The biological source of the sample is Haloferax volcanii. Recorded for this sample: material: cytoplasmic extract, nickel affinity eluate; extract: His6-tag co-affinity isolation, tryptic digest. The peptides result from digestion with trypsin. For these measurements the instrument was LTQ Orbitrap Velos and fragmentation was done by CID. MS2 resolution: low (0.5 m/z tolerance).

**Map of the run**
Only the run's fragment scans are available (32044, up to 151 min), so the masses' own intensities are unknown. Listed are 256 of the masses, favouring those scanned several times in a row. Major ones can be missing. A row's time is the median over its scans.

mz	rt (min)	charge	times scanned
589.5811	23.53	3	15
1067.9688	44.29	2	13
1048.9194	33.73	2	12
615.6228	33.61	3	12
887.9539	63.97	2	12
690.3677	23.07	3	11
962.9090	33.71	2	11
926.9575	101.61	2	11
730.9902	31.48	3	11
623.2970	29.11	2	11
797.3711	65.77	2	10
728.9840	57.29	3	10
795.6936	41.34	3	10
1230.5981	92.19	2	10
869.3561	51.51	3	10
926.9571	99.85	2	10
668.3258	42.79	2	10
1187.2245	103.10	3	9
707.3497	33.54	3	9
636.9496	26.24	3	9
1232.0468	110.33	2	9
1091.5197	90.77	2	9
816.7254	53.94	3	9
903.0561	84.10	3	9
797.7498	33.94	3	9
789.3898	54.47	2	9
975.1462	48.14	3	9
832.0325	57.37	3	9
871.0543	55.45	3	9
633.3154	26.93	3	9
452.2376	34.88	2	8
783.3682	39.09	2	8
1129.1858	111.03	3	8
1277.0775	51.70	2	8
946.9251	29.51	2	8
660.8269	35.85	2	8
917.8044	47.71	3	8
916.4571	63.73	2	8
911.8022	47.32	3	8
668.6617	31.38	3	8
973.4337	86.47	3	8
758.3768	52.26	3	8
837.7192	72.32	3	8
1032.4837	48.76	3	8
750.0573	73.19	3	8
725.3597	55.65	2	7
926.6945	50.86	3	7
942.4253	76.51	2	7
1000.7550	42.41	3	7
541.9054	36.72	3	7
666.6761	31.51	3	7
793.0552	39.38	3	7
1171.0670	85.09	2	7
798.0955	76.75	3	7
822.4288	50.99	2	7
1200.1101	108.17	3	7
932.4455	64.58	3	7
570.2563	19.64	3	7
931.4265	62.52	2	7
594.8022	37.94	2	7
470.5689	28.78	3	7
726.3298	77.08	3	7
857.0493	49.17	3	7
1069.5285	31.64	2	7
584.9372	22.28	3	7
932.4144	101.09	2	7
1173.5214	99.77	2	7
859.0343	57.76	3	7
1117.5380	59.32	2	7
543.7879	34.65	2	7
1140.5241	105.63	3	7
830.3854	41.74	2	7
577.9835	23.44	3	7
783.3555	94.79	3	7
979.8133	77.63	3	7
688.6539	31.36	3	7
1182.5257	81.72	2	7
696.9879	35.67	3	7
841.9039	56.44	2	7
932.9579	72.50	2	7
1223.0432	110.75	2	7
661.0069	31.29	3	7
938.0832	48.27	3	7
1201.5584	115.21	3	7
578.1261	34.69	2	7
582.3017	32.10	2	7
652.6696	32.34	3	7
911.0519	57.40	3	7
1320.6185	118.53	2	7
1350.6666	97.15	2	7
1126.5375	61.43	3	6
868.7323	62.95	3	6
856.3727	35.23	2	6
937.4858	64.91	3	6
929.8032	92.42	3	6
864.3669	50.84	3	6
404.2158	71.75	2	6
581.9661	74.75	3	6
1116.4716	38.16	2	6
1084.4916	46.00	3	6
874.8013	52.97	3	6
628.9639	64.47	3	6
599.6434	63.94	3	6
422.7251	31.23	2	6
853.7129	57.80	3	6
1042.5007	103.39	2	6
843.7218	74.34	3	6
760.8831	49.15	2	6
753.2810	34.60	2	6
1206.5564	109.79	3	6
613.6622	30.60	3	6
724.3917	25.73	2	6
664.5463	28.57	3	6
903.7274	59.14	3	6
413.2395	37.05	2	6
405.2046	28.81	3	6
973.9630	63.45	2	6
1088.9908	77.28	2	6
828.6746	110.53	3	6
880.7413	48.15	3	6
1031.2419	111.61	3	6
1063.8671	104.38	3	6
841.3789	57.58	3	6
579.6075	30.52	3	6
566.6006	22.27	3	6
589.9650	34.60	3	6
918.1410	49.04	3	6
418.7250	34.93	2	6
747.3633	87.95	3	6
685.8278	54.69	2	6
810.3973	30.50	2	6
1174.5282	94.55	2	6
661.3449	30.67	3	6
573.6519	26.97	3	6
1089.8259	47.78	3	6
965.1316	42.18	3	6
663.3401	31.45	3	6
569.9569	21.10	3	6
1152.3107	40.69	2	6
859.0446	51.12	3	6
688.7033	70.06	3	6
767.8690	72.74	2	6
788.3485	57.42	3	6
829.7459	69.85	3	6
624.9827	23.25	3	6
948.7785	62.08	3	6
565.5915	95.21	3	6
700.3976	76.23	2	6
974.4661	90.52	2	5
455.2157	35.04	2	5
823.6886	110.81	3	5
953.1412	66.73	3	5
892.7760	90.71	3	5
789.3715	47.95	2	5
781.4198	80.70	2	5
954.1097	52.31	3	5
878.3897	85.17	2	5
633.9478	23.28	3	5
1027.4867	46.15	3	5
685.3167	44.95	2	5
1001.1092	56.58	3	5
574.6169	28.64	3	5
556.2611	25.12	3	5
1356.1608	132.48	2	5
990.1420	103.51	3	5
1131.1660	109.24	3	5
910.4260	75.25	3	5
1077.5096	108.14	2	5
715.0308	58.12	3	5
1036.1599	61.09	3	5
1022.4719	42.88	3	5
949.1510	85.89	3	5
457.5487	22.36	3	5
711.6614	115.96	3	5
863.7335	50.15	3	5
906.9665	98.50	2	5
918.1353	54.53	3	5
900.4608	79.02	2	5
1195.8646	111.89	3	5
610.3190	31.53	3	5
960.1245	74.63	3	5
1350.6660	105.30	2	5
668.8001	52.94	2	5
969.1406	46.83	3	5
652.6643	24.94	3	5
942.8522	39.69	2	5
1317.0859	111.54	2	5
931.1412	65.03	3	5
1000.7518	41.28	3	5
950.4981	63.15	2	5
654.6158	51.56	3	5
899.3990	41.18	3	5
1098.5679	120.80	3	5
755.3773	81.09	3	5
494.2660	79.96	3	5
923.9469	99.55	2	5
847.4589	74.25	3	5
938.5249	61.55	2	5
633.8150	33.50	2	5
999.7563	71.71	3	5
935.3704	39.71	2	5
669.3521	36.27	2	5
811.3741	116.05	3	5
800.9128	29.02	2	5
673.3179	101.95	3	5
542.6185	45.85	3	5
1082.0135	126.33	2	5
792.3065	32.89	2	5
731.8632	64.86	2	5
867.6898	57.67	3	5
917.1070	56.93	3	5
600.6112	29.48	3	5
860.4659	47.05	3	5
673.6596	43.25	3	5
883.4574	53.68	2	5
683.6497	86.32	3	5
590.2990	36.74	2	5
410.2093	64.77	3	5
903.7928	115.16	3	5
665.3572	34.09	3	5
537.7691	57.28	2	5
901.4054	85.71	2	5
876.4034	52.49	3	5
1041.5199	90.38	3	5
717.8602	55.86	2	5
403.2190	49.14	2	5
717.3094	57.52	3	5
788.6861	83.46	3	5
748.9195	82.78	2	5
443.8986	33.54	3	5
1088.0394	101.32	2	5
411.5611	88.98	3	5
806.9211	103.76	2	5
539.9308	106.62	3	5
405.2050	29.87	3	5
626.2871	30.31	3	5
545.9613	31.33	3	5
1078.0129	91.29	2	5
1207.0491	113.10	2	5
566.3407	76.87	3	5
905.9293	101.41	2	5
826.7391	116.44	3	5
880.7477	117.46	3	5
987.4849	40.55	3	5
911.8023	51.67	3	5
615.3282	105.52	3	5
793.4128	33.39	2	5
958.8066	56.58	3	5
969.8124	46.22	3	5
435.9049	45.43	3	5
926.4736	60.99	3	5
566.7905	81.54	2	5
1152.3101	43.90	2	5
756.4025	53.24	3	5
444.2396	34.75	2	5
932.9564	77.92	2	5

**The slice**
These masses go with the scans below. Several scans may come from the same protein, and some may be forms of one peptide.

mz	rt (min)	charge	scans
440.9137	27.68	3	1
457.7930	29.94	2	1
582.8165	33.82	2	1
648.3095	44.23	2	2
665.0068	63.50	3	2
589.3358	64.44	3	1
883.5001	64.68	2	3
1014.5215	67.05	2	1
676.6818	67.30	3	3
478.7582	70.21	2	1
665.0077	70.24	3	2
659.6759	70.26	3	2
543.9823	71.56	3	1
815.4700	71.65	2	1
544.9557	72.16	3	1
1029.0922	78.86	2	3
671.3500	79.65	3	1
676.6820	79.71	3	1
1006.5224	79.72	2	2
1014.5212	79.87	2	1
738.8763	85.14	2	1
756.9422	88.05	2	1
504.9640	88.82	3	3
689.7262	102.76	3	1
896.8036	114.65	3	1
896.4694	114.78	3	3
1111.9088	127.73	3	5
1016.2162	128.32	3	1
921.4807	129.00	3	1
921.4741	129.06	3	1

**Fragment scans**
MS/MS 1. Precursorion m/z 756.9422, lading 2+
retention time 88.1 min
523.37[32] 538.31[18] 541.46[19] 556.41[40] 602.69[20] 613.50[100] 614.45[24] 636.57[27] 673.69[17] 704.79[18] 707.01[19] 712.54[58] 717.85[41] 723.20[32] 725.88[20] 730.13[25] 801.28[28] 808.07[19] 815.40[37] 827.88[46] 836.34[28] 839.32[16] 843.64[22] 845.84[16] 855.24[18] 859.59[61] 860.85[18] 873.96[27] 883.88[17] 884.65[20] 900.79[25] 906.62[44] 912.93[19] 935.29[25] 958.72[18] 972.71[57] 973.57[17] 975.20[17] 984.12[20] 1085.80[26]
Peak annotations:
y6 556.41
y7 +G 613.50
y8 +V 712.54
y9 +F 859.59
y10 +L 972.71
y11 +I 1085.80
b5 541.46
b8 +LFV 900.79
b5-H2O 523.37
b6-H2O 636.57
y7+i 614.45
y10+i 973.57
Peptide call: EIGKILFVGPPGTGK - 90%

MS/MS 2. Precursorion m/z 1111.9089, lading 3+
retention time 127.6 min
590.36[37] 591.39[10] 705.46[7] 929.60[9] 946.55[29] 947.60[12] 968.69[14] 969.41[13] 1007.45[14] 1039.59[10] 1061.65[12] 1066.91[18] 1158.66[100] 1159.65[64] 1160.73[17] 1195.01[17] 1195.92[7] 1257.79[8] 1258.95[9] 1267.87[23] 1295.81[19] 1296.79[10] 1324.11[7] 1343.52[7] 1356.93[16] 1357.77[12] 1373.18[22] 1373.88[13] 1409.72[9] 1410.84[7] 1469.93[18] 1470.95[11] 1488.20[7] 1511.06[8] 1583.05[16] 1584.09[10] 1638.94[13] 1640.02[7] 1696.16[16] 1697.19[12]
Peak annotations:
y5 590.36
y6 +D 705.46
y8 +QL 946.55
y9 +D 1061.65
y10 +P 1158.66
y11 +H 1295.81
y12 +N 1409.72
y15 +GAT 1638.94
b11 1257.79
b12 +V 1356.93
b13 +I 1469.93
b14 +L 1583.05
b15 +I 1696.16
b22^2 1195.01
b23^2 +Q 1258.95
b25^2 +LD 1373.18
y8-NH3 929.60
y24-H2O^2 1343.52
y5+i 591.39
y8+i 947.60
y10+i 1159.65
y11+i 1296.79
b12+i 1357.77
y12+i 1410.84
b13+i 1470.95
b14+i 1584.09
y15+i 1640.02
b15+i 1697.19
Peptide call: SIDDISLIRDEVILIGATNHPDQLDSAAWR - 99%

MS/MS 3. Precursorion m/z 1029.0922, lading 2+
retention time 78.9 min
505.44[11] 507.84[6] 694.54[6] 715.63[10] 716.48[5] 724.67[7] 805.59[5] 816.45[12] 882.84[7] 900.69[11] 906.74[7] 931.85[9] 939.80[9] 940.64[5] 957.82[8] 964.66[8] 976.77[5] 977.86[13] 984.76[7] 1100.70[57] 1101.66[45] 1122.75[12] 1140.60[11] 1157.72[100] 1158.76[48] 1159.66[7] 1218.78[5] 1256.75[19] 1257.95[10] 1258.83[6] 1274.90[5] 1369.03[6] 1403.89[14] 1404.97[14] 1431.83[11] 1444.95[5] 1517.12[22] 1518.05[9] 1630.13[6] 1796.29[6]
Against scan 1, the neutral mass is about 544.30 Da heavier. Recurring here: that scan's b8. Shifted by that mass: scan 1's y6 to 1100.70 (y11 here), y7 to 1157.72 (y12 here), y8 to 1256.75 (y13 here), y9 to 1403.89 (y14 here), y10 to 1517.12 (y15 here).
Peak annotations:
y9 906.74
y11 +PP 1100.70
y12 +G 1157.72
y13 +V 1256.75
y14 +F 1403.89
y15 +L 1517.12
y16 +I 1630.13
y19^2 +IGK 964.66
b8 900.69
b9 +G 957.82
b18 1796.29
b8-H2O 882.84
b9-H2O 939.80
y11+i 1101.66
y12+i 1158.76
y13+i 1257.95
y14+i 1404.97
y15+i 1518.05
Peptide call: EIGKILFVGPPGTGKTTVSR - 90%

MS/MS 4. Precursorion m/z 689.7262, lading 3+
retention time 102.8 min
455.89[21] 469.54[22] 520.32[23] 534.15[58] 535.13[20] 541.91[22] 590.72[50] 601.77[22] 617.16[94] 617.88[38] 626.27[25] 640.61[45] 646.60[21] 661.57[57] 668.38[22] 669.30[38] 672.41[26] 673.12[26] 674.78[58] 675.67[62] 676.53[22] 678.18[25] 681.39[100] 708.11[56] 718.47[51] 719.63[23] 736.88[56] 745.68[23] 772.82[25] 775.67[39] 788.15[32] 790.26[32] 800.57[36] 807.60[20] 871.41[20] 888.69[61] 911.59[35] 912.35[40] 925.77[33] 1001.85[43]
Peak annotations:
y6 718.47
y8 +GL 888.69
y9 +L 1001.85
b8 800.57
b9^2 +H 469.54
b10^2 +E 534.15
b11^2 +L 590.72
b13^2 +GL 675.67
b17^2 911.59
y6+i 719.63
Peptide call: TTVSRALAHELGLPFVEVK - 90%

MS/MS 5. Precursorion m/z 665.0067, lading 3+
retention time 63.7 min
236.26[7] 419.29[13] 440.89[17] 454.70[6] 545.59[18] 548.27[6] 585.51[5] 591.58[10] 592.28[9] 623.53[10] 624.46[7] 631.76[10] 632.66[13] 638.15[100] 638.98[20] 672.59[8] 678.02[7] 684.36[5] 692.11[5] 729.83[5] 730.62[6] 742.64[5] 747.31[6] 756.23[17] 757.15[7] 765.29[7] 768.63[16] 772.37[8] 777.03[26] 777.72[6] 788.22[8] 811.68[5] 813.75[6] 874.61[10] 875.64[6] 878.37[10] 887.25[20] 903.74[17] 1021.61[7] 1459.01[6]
Peak annotations: nothing assigned
Peptide call: no confident match

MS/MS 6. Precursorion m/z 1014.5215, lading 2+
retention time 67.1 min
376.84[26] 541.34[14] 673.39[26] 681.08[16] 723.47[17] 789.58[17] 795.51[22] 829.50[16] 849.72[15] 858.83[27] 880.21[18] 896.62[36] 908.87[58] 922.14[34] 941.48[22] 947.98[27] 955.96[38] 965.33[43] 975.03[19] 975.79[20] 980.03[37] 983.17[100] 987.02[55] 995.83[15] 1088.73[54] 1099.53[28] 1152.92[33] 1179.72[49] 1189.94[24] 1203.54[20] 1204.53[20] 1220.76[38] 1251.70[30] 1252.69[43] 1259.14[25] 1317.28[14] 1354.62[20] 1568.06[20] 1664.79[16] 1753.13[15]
Peak annotations:
y7 789.58
y9 +GE 975.79
y10 +L 1088.73
y11 +Y 1251.70
y14 +TSQ 1568.06
b16 1753.13
b17^2 +E 941.48
Peptide call: LSM(+15.99)ITSQYLGETAKNVEK - 90%

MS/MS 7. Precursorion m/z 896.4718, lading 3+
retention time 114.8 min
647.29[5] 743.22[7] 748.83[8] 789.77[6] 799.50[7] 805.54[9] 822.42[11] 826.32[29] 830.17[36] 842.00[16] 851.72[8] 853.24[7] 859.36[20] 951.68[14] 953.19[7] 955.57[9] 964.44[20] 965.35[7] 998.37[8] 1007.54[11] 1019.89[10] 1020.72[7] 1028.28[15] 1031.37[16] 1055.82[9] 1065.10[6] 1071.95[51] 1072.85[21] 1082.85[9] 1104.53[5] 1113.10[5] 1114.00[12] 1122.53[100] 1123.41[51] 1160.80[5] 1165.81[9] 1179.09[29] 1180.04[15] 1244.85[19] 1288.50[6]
Peak annotations:
y7 822.42
y8 +E 951.68
y15^2 826.32
y17^2 +YL 964.44
y18^2 +Q 1028.28
y19^2 +S 1071.95
y20^2 +T 1122.53
y21^2 +I 1179.09
y22^3 +M 830.17
y7-NH3 805.54
Peptide call: LSMITSQYLGETAKNVEKTFEVAK - 90%

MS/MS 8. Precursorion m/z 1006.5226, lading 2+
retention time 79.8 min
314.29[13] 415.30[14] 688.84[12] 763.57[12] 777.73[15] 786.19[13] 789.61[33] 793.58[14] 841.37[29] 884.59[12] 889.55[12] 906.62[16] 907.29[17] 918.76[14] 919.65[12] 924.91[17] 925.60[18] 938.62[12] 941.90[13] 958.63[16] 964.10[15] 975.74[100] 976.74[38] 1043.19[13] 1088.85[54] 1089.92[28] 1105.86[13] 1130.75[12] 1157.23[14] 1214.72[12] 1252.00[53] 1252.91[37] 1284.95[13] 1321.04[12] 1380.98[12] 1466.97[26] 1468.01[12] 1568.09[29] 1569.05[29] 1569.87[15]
Compared with scan 6, the neutral mass is about 16.00 Da lighter. The peaks in common include that scan's y7, y9, y10, y11 and y14.
Peak annotations:
y7 789.61
y8 +E 918.76
y9 +G 975.74
y10 +L 1088.85
y11 +Y 1252.00
y13 +SQ 1466.97
y14 +T 1568.09
y15^2 +I 841.37
y9-NH3 958.63
b3-H2O 314.29
b8-H2O or y16^2 906.62
y9+i 976.74
y10+i 1089.92
y11+i 1252.91
y13+i 1468.01
y14+i 1569.05
Peptide call: LSMITSQYLGETAKNVEK - 99%

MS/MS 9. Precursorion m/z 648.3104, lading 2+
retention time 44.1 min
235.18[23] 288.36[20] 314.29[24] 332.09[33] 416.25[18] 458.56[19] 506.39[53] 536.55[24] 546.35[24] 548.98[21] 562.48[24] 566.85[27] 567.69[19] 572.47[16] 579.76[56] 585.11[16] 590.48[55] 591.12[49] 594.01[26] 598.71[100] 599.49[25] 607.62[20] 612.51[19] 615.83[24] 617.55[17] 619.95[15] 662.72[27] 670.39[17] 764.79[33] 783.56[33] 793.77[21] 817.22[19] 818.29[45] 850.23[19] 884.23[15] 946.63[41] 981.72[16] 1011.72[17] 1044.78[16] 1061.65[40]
Against scan 2, the neutral mass is about 2038.10 Da lighter. Recurring here: scan 2's y5, y8 and y9.
Peak annotations:
y5 590.48
y7 +LD 818.29
y8 +Q 946.63
y9 +D 1061.65
y10^2 +P 579.76
b2 +HP 235.18
y5-H2O 572.47
Peptide call: HPDQLDSAAWR - 99%

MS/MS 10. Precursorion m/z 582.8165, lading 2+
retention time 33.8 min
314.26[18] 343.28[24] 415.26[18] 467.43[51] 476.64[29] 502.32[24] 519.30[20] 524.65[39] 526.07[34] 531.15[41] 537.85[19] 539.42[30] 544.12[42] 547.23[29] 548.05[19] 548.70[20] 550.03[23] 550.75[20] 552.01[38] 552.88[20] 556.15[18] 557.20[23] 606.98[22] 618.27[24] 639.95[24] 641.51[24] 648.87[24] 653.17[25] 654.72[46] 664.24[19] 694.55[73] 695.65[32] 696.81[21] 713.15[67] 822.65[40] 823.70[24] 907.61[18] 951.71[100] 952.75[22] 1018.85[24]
Peak annotations:
y6 694.55
y7 +K 822.65
y8 +E 951.71
y8^2 476.64
y9^2 +V 526.07
b3 +NVE 343.28
y6+i 695.65
y7+i 823.70
y8+i 952.75
Peptide call: NVEKTFEVAK - 95%

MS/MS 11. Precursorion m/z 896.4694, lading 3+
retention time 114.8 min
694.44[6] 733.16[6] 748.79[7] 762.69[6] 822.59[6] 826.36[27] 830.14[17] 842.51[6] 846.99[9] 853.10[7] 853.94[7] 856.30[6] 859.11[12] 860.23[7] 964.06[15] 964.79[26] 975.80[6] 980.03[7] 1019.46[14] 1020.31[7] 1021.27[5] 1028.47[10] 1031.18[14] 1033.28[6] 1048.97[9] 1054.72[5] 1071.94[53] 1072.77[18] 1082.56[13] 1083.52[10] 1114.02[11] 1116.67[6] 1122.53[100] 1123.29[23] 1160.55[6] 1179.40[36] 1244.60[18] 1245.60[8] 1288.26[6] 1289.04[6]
The same precursor as scan 7 and at about the same time. The peaks in common include scan 7's y7, y15^2, y17^2, y18^2, y19^2, y20^2 and y22^3.
Peak annotations:
y6 694.44
y7 +K 822.59
y13^2 733.16
y15^2 +GE 826.36
y17^2 +YL 964.06
y18^2 +Q 1028.47
y19^2 +S 1071.94
y20^2 +T 1122.53
y22^2 +MI 1244.60
y22^3 830.14
y23^3 +S 859.11
b14^2 762.69
Peptide call: LSMITSQYLGETAKNVEKTFEVAK - 90%

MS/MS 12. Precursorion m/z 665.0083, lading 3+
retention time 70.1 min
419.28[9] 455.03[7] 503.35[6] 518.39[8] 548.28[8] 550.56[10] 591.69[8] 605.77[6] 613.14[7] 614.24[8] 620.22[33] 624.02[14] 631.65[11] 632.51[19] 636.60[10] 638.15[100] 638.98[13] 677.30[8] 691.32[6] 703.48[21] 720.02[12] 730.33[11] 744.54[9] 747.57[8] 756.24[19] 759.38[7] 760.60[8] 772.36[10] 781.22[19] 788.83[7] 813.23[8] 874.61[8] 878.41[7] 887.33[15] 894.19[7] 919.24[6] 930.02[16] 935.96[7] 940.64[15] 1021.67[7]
Peak annotations: nothing assigned
Peptide call: no reliable match

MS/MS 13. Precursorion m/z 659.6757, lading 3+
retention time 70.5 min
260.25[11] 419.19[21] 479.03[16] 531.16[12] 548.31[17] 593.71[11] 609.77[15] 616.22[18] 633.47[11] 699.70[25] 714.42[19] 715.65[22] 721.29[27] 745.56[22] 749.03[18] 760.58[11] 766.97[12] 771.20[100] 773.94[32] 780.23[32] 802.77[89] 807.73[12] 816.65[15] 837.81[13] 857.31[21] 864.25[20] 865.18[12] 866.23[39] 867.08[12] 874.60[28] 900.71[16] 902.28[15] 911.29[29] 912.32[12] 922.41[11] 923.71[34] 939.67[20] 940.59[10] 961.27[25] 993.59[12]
Peak annotations:
y4^2 260.25
y8^2 479.03
y10^2 +NF 609.77
y12^2 +IV 715.65
y13^2 +E 780.23
y14^2 +D 837.81
y15^2 +F 911.29
b3 +RFD 419.19
b4 +E 548.31
b6 +IV 760.58
b7 +N 874.60
y6-NH3 714.42
y13-H2O^2 771.20
b15^2 or y15-H2O^2 902.28
Peptide call: RFDEIVNFPKPDRGMR - 99%

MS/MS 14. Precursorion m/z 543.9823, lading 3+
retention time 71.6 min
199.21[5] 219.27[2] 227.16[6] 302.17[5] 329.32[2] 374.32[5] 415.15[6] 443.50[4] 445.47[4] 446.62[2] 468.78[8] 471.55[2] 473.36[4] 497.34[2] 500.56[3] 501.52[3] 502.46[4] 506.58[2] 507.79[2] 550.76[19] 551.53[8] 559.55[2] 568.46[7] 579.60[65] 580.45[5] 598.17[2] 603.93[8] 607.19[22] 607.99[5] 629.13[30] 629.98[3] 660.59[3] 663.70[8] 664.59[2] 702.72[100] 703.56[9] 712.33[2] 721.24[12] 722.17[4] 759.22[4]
Peak annotations:
y11^2 550.76
y12^2 +G 579.60
y13^2 +V 629.13
y14^2 +F 702.72
y14^3 468.78
y15^2 +L 759.22
b2 +IL 227.16
b3 +F 374.32
b4 +V 473.36
a2 199.21
Peptide call: ILFVGPPGTGKTTVSR - 90%

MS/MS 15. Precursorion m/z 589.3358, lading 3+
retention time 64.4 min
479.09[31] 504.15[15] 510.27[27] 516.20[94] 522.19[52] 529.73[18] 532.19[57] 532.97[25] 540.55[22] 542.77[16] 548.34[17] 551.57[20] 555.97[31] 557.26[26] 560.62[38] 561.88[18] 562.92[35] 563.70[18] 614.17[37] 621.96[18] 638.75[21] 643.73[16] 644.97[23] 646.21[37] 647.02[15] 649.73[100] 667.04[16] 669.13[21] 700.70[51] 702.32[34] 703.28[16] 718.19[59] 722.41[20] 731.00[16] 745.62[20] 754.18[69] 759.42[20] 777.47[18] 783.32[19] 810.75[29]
Peak annotations:
y11^2 614.17
y12^2 +A 649.73
y13^2 +H 718.19
y13^3 479.09
y15^3 +DE 560.62
b10^2 540.55
b14^2 754.18
b15^2 +L 810.75
Peptide call: SDEHAALKRAVNTLLK - 55%

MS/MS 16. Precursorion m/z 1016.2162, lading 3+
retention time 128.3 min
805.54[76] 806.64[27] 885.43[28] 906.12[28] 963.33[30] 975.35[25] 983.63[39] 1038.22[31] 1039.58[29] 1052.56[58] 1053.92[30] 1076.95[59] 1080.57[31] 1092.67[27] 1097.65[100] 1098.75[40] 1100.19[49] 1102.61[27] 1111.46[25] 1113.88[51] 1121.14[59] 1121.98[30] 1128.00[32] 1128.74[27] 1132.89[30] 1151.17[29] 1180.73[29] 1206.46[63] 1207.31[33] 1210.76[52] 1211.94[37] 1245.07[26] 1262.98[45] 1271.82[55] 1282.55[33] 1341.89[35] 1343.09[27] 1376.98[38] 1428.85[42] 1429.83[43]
Peak annotations:
y10 1097.65
y11 +I 1210.76
y12 +M 1341.89
y13 +S 1428.85
y20^2 1121.14
y22^2 +GL 1206.46
y23^2 +L 1262.98
b8 805.54
b13 1376.98
b18^2 975.35
y16^2 or y24^3 885.43
b8+i 806.64
y10+i 1098.75
y11+i 1211.94
y12+i 1343.09
y13+i 1429.83
Peptide call: ALAHELGLPFVEVKLSMITSQYLGETAK as its M+1 isotope - 90%

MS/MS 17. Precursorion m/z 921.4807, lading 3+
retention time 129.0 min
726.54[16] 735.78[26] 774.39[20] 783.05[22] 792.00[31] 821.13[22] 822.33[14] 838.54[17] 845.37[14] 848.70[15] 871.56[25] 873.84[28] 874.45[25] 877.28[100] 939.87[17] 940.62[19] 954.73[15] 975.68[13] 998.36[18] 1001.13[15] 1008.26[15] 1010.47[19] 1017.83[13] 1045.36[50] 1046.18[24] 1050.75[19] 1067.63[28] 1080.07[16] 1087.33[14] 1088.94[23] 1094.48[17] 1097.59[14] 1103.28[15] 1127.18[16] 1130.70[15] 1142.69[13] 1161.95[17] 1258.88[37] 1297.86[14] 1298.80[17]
Compared with scan 2, this peptide measures about 571.28 Da lighter. The peaks in common include that scan's b23^2. Shifted by that mass: scan 2's y12 to 838.54 (y7 here), y15 to 1067.63 (y10 here).
Peak annotations:
y7 838.54
y10 +GAT 1067.63
b13^2 735.78
b14^2 +L 792.00
b15^2 +I 848.70
b16^2 +G 877.28
b20^2 1088.94
b23^2 +PDQ 1258.88
y9 or y18^2 1010.47
Peptide call: SIDDISLIRDEVILIGATNHPDQLD - 70%

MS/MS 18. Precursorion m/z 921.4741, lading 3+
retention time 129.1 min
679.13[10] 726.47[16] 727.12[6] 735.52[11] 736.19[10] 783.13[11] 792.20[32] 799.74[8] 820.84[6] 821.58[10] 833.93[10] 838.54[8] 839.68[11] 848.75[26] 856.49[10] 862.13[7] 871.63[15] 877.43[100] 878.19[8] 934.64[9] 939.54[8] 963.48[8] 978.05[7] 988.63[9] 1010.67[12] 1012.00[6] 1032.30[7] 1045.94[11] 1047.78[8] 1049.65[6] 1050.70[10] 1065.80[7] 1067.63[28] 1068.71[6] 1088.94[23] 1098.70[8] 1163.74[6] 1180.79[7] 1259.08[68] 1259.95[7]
Compared with scan 2, the neutral mass is about 571.30 Da lighter. Shared peaks include that scan's b23^2. Moved by the same mass: scan 2's y12 to 838.54 (y7 here), y15 to 1067.63 (y10 here).
Peak annotations:
y7 838.54
y8 +T 939.54
y9 +A 1010.67
y10 +G 1067.63
y11 +I 1180.79
b12^2 679.13
b13^2 +I 735.52
b14^2 +L 792.20
b15^2 +I 848.75
b18^2 +GAT 963.48
b20^2 +NH 1088.94
b23^2 +PDQ 1259.08
y10-H2O 1049.65
y11-NH3 1163.74
b14-H2O^2 783.13
b16^2 or b24^3 877.43
y10+i 1068.71
Peptide call: SIDDISLIRDEVILIGATNHPDQLD - 90%

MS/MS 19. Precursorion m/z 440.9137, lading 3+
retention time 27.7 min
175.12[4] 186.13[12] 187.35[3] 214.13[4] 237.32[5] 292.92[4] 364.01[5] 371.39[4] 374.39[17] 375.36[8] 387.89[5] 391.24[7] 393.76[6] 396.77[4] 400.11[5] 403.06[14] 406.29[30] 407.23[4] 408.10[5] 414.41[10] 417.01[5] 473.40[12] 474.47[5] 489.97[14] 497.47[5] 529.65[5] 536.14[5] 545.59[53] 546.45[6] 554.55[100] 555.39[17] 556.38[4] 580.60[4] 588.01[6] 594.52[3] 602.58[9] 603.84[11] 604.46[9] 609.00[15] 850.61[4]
Against scan 10, the neutral mass is about 156.10 Da heavier. Shifted by that mass, divided by the ion's charge: scan 10's y6 to 850.61 (y7 here), y8^2 to 554.55 (y9^2 here), y9^2 to 603.84 (y10^2 here).
Peak annotations:
y1 +R 175.12
y3 +AK 374.39
y4 +V 473.40
y4^2 237.32
y5 +E 602.58
y7 +TF 850.61
y8^2 +K 489.97
y9^2 +E 554.55
y10^2 +V 603.84
y10^3 403.06
b2 +NV 214.13
y9-H2O^2 545.59
a2 186.13
Peptide call: NVEKTFEVAKR - 99%

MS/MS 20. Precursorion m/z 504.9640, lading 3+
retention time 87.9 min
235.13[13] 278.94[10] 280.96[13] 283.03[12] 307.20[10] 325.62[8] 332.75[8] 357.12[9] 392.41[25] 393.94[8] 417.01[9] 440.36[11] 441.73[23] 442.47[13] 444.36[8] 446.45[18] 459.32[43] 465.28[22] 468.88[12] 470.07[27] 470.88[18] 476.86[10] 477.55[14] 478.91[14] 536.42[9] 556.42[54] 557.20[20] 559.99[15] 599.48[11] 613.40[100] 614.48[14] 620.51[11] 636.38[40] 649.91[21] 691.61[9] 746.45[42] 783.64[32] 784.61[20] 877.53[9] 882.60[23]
Peak annotations:
y5 459.32
y6 +P 556.42
y6^2 278.94
y7 +G 613.40
y7^2 307.20
y8^2 +V 357.12
b7-H2O^2 392.41
b8-H2O 882.60
y7+i 614.48
Peptide call: EIGKILFVGPPGTGK - 90%

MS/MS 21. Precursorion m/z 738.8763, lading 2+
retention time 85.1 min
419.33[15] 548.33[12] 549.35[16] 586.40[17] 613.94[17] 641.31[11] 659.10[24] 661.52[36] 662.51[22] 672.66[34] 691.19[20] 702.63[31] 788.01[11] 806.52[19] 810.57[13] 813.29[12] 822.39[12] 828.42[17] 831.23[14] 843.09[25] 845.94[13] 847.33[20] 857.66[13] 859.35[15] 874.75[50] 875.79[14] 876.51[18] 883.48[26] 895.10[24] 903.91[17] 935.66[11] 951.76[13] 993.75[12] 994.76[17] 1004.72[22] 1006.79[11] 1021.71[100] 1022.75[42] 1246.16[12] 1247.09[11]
Compared with scan 13, this peptide measures about 500.27 Da lighter. The peaks in common include that scan's b3, b4 and b7.
Peak annotations:
b3 +RFD 419.33
b4 +E 548.33
b5 +I 661.52
b7 +VN 874.75
b8 +F 1021.71
b11^2 +PKP 672.66
y5-NH3 586.40
b7-NH3 857.66
b8-NH3 1004.72
b7+i 875.79
b8+i 1022.75
Peptide call: RFDEIVNFPKPD - 98%

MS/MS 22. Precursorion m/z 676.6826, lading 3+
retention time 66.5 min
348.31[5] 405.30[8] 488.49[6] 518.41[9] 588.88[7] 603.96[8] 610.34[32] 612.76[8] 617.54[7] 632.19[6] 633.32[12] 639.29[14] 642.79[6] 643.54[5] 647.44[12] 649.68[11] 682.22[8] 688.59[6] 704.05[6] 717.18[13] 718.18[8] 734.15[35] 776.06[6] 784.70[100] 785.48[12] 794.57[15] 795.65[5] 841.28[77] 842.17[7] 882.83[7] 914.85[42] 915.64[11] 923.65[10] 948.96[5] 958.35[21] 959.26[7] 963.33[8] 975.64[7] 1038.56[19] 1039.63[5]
Relative to scan 11, this peptide measures about 659.36 Da lighter. Shifted by that mass, divided by the ion's charge: that scan's y22^2 to 914.85 (y16^2 here), y22^3 to 610.34 (y16^3 here), y23^3 to 639.29 (y17^3 here).
Peak annotations:
y6 688.59
y9 +GET 975.64
y9^2 488.49
y13^2 734.15
y14^2 +T 784.70
y15^2 +I 841.28
y16^2 +M(+15.99) 914.85
y16^3 610.34
y17^3 +S 639.29
b3 +LSM(+15.99) 348.31
y17-H2O^2 948.96
b9-H2O^2 518.41
Peptide call: LSM(+15.99)ITSQYLGETAKNVEK - 99%

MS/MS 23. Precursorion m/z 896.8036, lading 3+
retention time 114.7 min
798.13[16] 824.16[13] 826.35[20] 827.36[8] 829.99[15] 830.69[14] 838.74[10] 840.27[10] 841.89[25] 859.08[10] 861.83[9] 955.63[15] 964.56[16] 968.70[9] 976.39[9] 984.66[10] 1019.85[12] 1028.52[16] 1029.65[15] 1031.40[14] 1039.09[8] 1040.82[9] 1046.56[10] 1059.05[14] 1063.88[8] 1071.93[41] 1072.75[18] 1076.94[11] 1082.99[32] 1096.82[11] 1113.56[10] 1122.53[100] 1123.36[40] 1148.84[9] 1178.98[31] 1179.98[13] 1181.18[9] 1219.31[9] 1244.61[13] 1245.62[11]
Compared with scan 7, this peptide measures about 1.00 Da heavier. Recurring here: that scan's y15^2, y17^2, y18^2, y19^2 and y21^2.
Peak annotations:
y14^2 798.13
y15^2 +G 826.35
y17^2 +YL 964.56
y18^2 +Q 1028.52
y19^2 +S 1071.93
y21^2 +IT 1178.98
y22^2 +M 1244.61
y20^2 or b20^2 1122.53
Peptide call: LSMITSQYLGETAKN(+0.98)VEKTFEVAK - 65%

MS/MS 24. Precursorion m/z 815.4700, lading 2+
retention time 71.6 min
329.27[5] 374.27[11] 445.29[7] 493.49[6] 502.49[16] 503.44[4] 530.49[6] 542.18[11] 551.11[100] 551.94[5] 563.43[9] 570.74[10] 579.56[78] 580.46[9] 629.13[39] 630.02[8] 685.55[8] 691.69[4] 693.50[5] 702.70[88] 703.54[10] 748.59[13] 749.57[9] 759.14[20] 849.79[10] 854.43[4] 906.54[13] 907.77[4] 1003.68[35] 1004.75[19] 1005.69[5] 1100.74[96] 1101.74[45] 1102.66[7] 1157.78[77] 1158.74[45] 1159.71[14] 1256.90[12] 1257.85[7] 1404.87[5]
Same neutral mass as scan 14, in a different charge state and at about the same time. Shared peaks include scan 14's b3, y11^2, y12^2, y13^2, y14^2 and y15^2.
Peak annotations:
y5 563.43
y6 +K 691.69
y7 +G 748.59
y8 +T 849.79
y9 +G 906.54
y10 +P 1003.68
y11 +P 1100.74
y11^2 551.11
y12 +G 1157.78
y12^2 579.56
y13 +V 1256.90
y13^2 629.13
y14^2 +F 702.70
y15^2 +L 759.14
b3 +ILF 374.27
b5 +VG 530.49
y10-H2O^2 493.49
y11-H2O^2 542.18
y12-H2O^2 570.74
y14-H2O^2 693.50
a5 or y10^2 502.49
y10+i 1004.75
y11+i 1101.74
y12+i 1158.74
y13+i 1257.85
Peptide call: ILFVGPPGTGKTTVSR - 99%

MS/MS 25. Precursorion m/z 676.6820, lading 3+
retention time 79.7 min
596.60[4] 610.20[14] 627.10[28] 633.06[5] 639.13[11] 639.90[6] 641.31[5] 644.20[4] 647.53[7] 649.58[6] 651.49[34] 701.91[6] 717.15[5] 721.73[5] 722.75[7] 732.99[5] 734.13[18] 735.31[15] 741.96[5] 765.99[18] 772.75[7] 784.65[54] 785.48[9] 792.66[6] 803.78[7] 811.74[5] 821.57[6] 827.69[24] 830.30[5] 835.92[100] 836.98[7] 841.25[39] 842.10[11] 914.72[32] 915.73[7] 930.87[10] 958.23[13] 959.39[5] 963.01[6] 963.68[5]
The same precursor as scan 22, but 13 min later. Recurring here: scan 22's y13^2, y14^2, y15^2, y16^2, y16^3 and y17^3.
Peak annotations:
y13^2 734.13
y14^2 +T 784.65
y15^2 +I 841.25
y16^2 +M(+15.99) 914.72
y16^3 610.20
y17^2 +S 958.23
y17^3 639.13
b15^2 827.69
Peptide call: LSM(+15.99)ITSQYLGETAKNVEK - 90%

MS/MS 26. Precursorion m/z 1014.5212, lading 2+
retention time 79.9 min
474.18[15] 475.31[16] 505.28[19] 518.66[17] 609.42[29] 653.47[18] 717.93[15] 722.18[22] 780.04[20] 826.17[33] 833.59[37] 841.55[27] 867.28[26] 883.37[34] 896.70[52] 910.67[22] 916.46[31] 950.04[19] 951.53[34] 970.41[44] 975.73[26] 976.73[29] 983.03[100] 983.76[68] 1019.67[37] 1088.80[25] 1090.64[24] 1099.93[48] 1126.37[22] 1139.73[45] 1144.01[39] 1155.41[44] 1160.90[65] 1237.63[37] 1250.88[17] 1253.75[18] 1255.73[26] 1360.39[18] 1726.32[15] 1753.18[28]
The same precursor as scan 6, but 13 min later. Recurring here: scan 6's b16, y9 and y10.
Peak annotations:
y9 975.73
y10 +L 1088.80
b16 1753.18
Peptide call: LSM(+15.99)ITSQYLGETAKNVEK - 60%

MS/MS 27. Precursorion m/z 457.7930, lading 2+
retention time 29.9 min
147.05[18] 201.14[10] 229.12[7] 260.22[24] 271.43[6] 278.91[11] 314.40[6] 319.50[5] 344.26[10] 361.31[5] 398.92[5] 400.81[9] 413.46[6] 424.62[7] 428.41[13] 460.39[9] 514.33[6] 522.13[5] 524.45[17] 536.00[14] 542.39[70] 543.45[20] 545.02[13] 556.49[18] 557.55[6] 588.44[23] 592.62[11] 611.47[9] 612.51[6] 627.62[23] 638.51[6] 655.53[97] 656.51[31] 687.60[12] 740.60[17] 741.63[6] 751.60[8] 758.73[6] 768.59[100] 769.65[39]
Peak annotations:
y1 +K 147.05
y2 +L 260.22
y5 +NTL 588.44
y6 +V 687.60
y6^2 344.26
b5 542.39
b6 +L 655.53
b7 +L 768.59
b5-H2O 524.45
b6-NH3 638.51
b7-NH3 751.60
a5 514.33
a7 or y7-H2O 740.60
b5+i 543.45
b6+i 656.51
b7+i 769.65
Peptide call: RAVNTLLK - 99%

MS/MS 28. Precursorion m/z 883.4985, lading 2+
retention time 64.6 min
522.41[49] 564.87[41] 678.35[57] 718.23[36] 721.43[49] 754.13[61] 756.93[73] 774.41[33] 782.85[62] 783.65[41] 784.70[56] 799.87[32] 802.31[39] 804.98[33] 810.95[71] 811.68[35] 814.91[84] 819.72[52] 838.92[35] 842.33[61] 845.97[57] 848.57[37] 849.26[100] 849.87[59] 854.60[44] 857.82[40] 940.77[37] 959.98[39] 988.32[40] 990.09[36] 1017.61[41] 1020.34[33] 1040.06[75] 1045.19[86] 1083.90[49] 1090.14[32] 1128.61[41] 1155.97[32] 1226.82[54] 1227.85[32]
Peak annotations:
y10 1155.97
y11 +A 1226.82
y13^2 +HA 718.23
y11+i 1227.85
Peptide call: SDEHAALKRAVNTLLK - 55%

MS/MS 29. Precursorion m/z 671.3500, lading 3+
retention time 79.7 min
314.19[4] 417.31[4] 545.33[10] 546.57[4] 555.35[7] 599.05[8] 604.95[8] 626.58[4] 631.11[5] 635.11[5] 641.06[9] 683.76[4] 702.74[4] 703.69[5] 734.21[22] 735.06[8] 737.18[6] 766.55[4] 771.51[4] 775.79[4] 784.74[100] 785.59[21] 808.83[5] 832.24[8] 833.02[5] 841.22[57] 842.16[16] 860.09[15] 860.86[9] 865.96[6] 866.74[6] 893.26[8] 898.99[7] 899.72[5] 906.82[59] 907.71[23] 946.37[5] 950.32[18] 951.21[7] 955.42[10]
Compared with scan 25, the neutral mass is about 16.00 Da lighter. Shared peaks include scan 25's y13^2, y14^2 and y15^2. Moved by the same mass, divided by the ion's charge: scan 25's y16^2 to 906.82, y17^2 to 950.32.
Peak annotations:
y11^2 626.58
y13^2 +SQ 734.21
y14^2 +T 784.74
y15^2 +I 841.22
y16^2 +M 906.82
y17^2 +S 950.32
y7-H2O 771.51
b3-H2O 314.19
b16-H2O^2 860.09
Peptide call: LSMITSQYLGETAKNVEK - 90%

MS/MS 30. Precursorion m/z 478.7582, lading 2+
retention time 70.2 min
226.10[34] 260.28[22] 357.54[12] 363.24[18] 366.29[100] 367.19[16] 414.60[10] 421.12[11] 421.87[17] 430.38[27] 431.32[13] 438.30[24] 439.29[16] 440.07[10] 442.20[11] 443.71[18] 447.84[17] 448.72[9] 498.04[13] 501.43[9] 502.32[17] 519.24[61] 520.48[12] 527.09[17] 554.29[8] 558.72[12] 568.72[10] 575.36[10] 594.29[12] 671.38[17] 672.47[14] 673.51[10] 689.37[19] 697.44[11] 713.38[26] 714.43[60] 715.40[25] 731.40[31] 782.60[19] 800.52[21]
Peak annotations:
y3 +GMR 363.24
y4 +R 519.24
y4^2 260.28
y6 +PD 731.40
y6^2 366.29
y7^2 +K 430.38
b2 +PK 226.10
b4 +PD 438.30
b5 +R 594.29
b7 +GM 782.60
y4-NH3 502.32
y6-H2O 713.38
Peptide call: PKPDRGMR - 98%

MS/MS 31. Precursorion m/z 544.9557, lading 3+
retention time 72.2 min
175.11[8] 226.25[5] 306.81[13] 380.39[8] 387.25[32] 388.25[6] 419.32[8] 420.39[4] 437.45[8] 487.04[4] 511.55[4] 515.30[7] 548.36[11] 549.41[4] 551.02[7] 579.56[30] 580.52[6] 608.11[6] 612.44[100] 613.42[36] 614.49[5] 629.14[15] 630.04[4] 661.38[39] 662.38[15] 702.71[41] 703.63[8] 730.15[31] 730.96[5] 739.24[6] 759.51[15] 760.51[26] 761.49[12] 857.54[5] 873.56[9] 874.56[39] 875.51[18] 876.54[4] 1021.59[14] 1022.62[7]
Compared with scan 21, the neutral mass is about 156.11 Da heavier. Shared peaks include scan 21's b3, b4, b5, b7 and b8.
Peak annotations:
y1 +R 175.11
y3 +PD 387.25
y4 +K 515.30
y5 +P 612.44
y5^2 306.81
y6 +F 759.51
y6^2 380.39
y7 +N 873.56
y7^2 437.45
y10^2 +EIV 608.11
y12^2 +FD 739.24
b3 +RFD 419.32
b4 +E 548.36
b5 +I 661.38
b6 +V 760.51
b7 +N 874.56
b8 +F 1021.59
b8^2 511.55
b12^2 730.15
b7-NH3 857.54
b9-H2O^2 551.02
y3+i 388.25
b4+i 549.41
y5+i 613.42
b5+i 662.38
b6+i 761.49
b7+i 875.51
b8+i 1022.62
Peptide call: RFDEIVNFPKPDR - 99%

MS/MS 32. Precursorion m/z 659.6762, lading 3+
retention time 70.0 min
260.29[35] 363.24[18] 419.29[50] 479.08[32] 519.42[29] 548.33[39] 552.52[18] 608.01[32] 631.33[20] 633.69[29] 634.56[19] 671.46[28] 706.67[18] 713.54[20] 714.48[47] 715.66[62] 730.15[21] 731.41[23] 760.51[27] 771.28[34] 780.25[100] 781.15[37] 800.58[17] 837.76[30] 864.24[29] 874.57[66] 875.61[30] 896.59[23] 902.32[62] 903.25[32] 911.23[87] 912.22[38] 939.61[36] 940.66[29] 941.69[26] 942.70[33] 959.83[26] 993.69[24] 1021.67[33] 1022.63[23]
Same precursor as scan 13 and at about the same time. Recurring here: scan 13's b6, b7, y4^2, y8^2, y12^2, y13^2, y14^2 and y15^2.
Peak annotations:
y3 +GMR 363.24
y4 +R 519.42
y4^2 260.29
y6 +PD 731.41
y8^2 +PK 479.08
y9^2 +F 552.52
y12^2 +IVN 715.66
y13^2 +E 780.25
y14^2 +D 837.76
y15^2 +F 911.23
y15^3 608.01
b3 +RFD 419.29
b4 +E 548.33
b6 +IV 760.51
b7 +N 874.57
b8 +F 1021.67
b12^2 730.15
b15^2 +RGM 902.32
y6-H2O 713.54
y12-H2O^2 706.67
b7+i 875.61
b8+i 1022.63
Peptide call: RFDEIVNFPKPDRGMR - 99%

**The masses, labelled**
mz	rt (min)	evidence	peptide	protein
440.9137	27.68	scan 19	NVEKTFEVAKR	ATP-binding protein (A0A8T5CEP5)
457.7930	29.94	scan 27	RAVNTLLK	ATP-binding protein (A0A8T5CEP5)
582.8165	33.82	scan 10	NVEKTFEVAK	ATP-binding protein (A0A8T5CEP5)
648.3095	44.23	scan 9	HPDQLDSAAWR	ATP-binding protein (A0A8T5CEP5)
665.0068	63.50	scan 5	unknown	-
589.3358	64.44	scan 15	SDEHAALKRAVNTLLK (uncertain)	ATP-binding protein (A0A8T5CEP5), if the peptide is right
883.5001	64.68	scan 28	SDEHAALKRAVNTLLK (uncertain)	ATP-binding protein (A0A8T5CEP5), if the peptide is right
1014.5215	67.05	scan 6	LSM(+15.99)ITSQYLGETAKNVEK	ATP-binding protein (A0A8T5CEP5)
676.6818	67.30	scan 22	LSM(+15.99)ITSQYLGETAKNVEK	ATP-binding protein (A0A8T5CEP5)
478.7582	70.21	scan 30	PKPDRGMR	ATP-binding protein (A0A8T5CEP5)
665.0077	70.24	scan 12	unknown	-
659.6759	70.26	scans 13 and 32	RFDEIVNFPKPDRGMR	ATP-binding protein (A0A8T5CEP5)
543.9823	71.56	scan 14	ILFVGPPGTGKTTVSR	ATP-binding protein (A0A8T5CEP5)
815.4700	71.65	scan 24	ILFVGPPGTGKTTVSR	ATP-binding protein (A0A8T5CEP5)
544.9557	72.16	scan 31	RFDEIVNFPKPDR	ATP-binding protein (A0A8T5CEP5)
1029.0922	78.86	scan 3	EIGKILFVGPPGTGKTTVSR	ATP-binding protein (A0A8T5CEP5)
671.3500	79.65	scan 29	LSMITSQYLGETAKNVEK	ATP-binding protein (A0A8T5CEP5)
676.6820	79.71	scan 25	LSM(+15.99)ITSQYLGETAKNVEK	ATP-binding protein (A0A8T5CEP5)
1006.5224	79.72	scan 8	LSMITSQYLGETAKNVEK	ATP-binding protein (A0A8T5CEP5)
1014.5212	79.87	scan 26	LSM(+15.99)ITSQYLGETAKNVEK (uncertain)	ATP-binding protein (A0A8T5CEP5), if the peptide is right
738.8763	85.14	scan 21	RFDEIVNFPKPD	ATP-binding protein (A0A8T5CEP5)
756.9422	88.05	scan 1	EIGKILFVGPPGTGK	ATP-binding protein (A0A8T5CEP5)
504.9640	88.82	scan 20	EIGKILFVGPPGTGK	ATP-binding protein (A0A8T5CEP5)
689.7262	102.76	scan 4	TTVSRALAHELGLPFVEVK	ATP-binding protein (A0A8T5CEP5)
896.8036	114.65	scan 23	LSMITSQYLGETAKN(+0.98)VEKTFEVAK (uncertain)	ATP-binding protein (A0A8T5CEP5), if the peptide is right
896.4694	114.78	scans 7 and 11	LSMITSQYLGETAKNVEKTFEVAK	ATP-binding protein (A0A8T5CEP5)
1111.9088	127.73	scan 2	SIDDISLIRDEVILIGATNHPDQLDSAAWR	ATP-binding protein (A0A8T5CEP5)
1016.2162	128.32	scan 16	ALAHELGLPFVEVKLSMITSQYLGETAK as its M+1 isotope	ATP-binding protein (A0A8T5CEP5)
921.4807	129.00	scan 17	SIDDISLIRDEVILIGATNHPDQLD (uncertain)	ATP-binding protein (A0A8T5CEP5), if the peptide is right
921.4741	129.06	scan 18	SIDDISLIRDEVILIGATNHPDQLD	ATP-binding protein (A0A8T5CEP5)

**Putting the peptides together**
- Scans 1, 2, 3, 4, 6, 7, 8, 9, 10, 11, 13, 14, 16, 18, 19, 20, 21, 22, 24, 25, 27, 29, 30, 31 and 32: 17 peptides of ATP-binding protein (JK351_12610, A0A8T5CEP5). These scans cover residues 217-275 and 303-356 of its 474 residues. Scans 15, 17, 23, 26 and 28 may belong here too.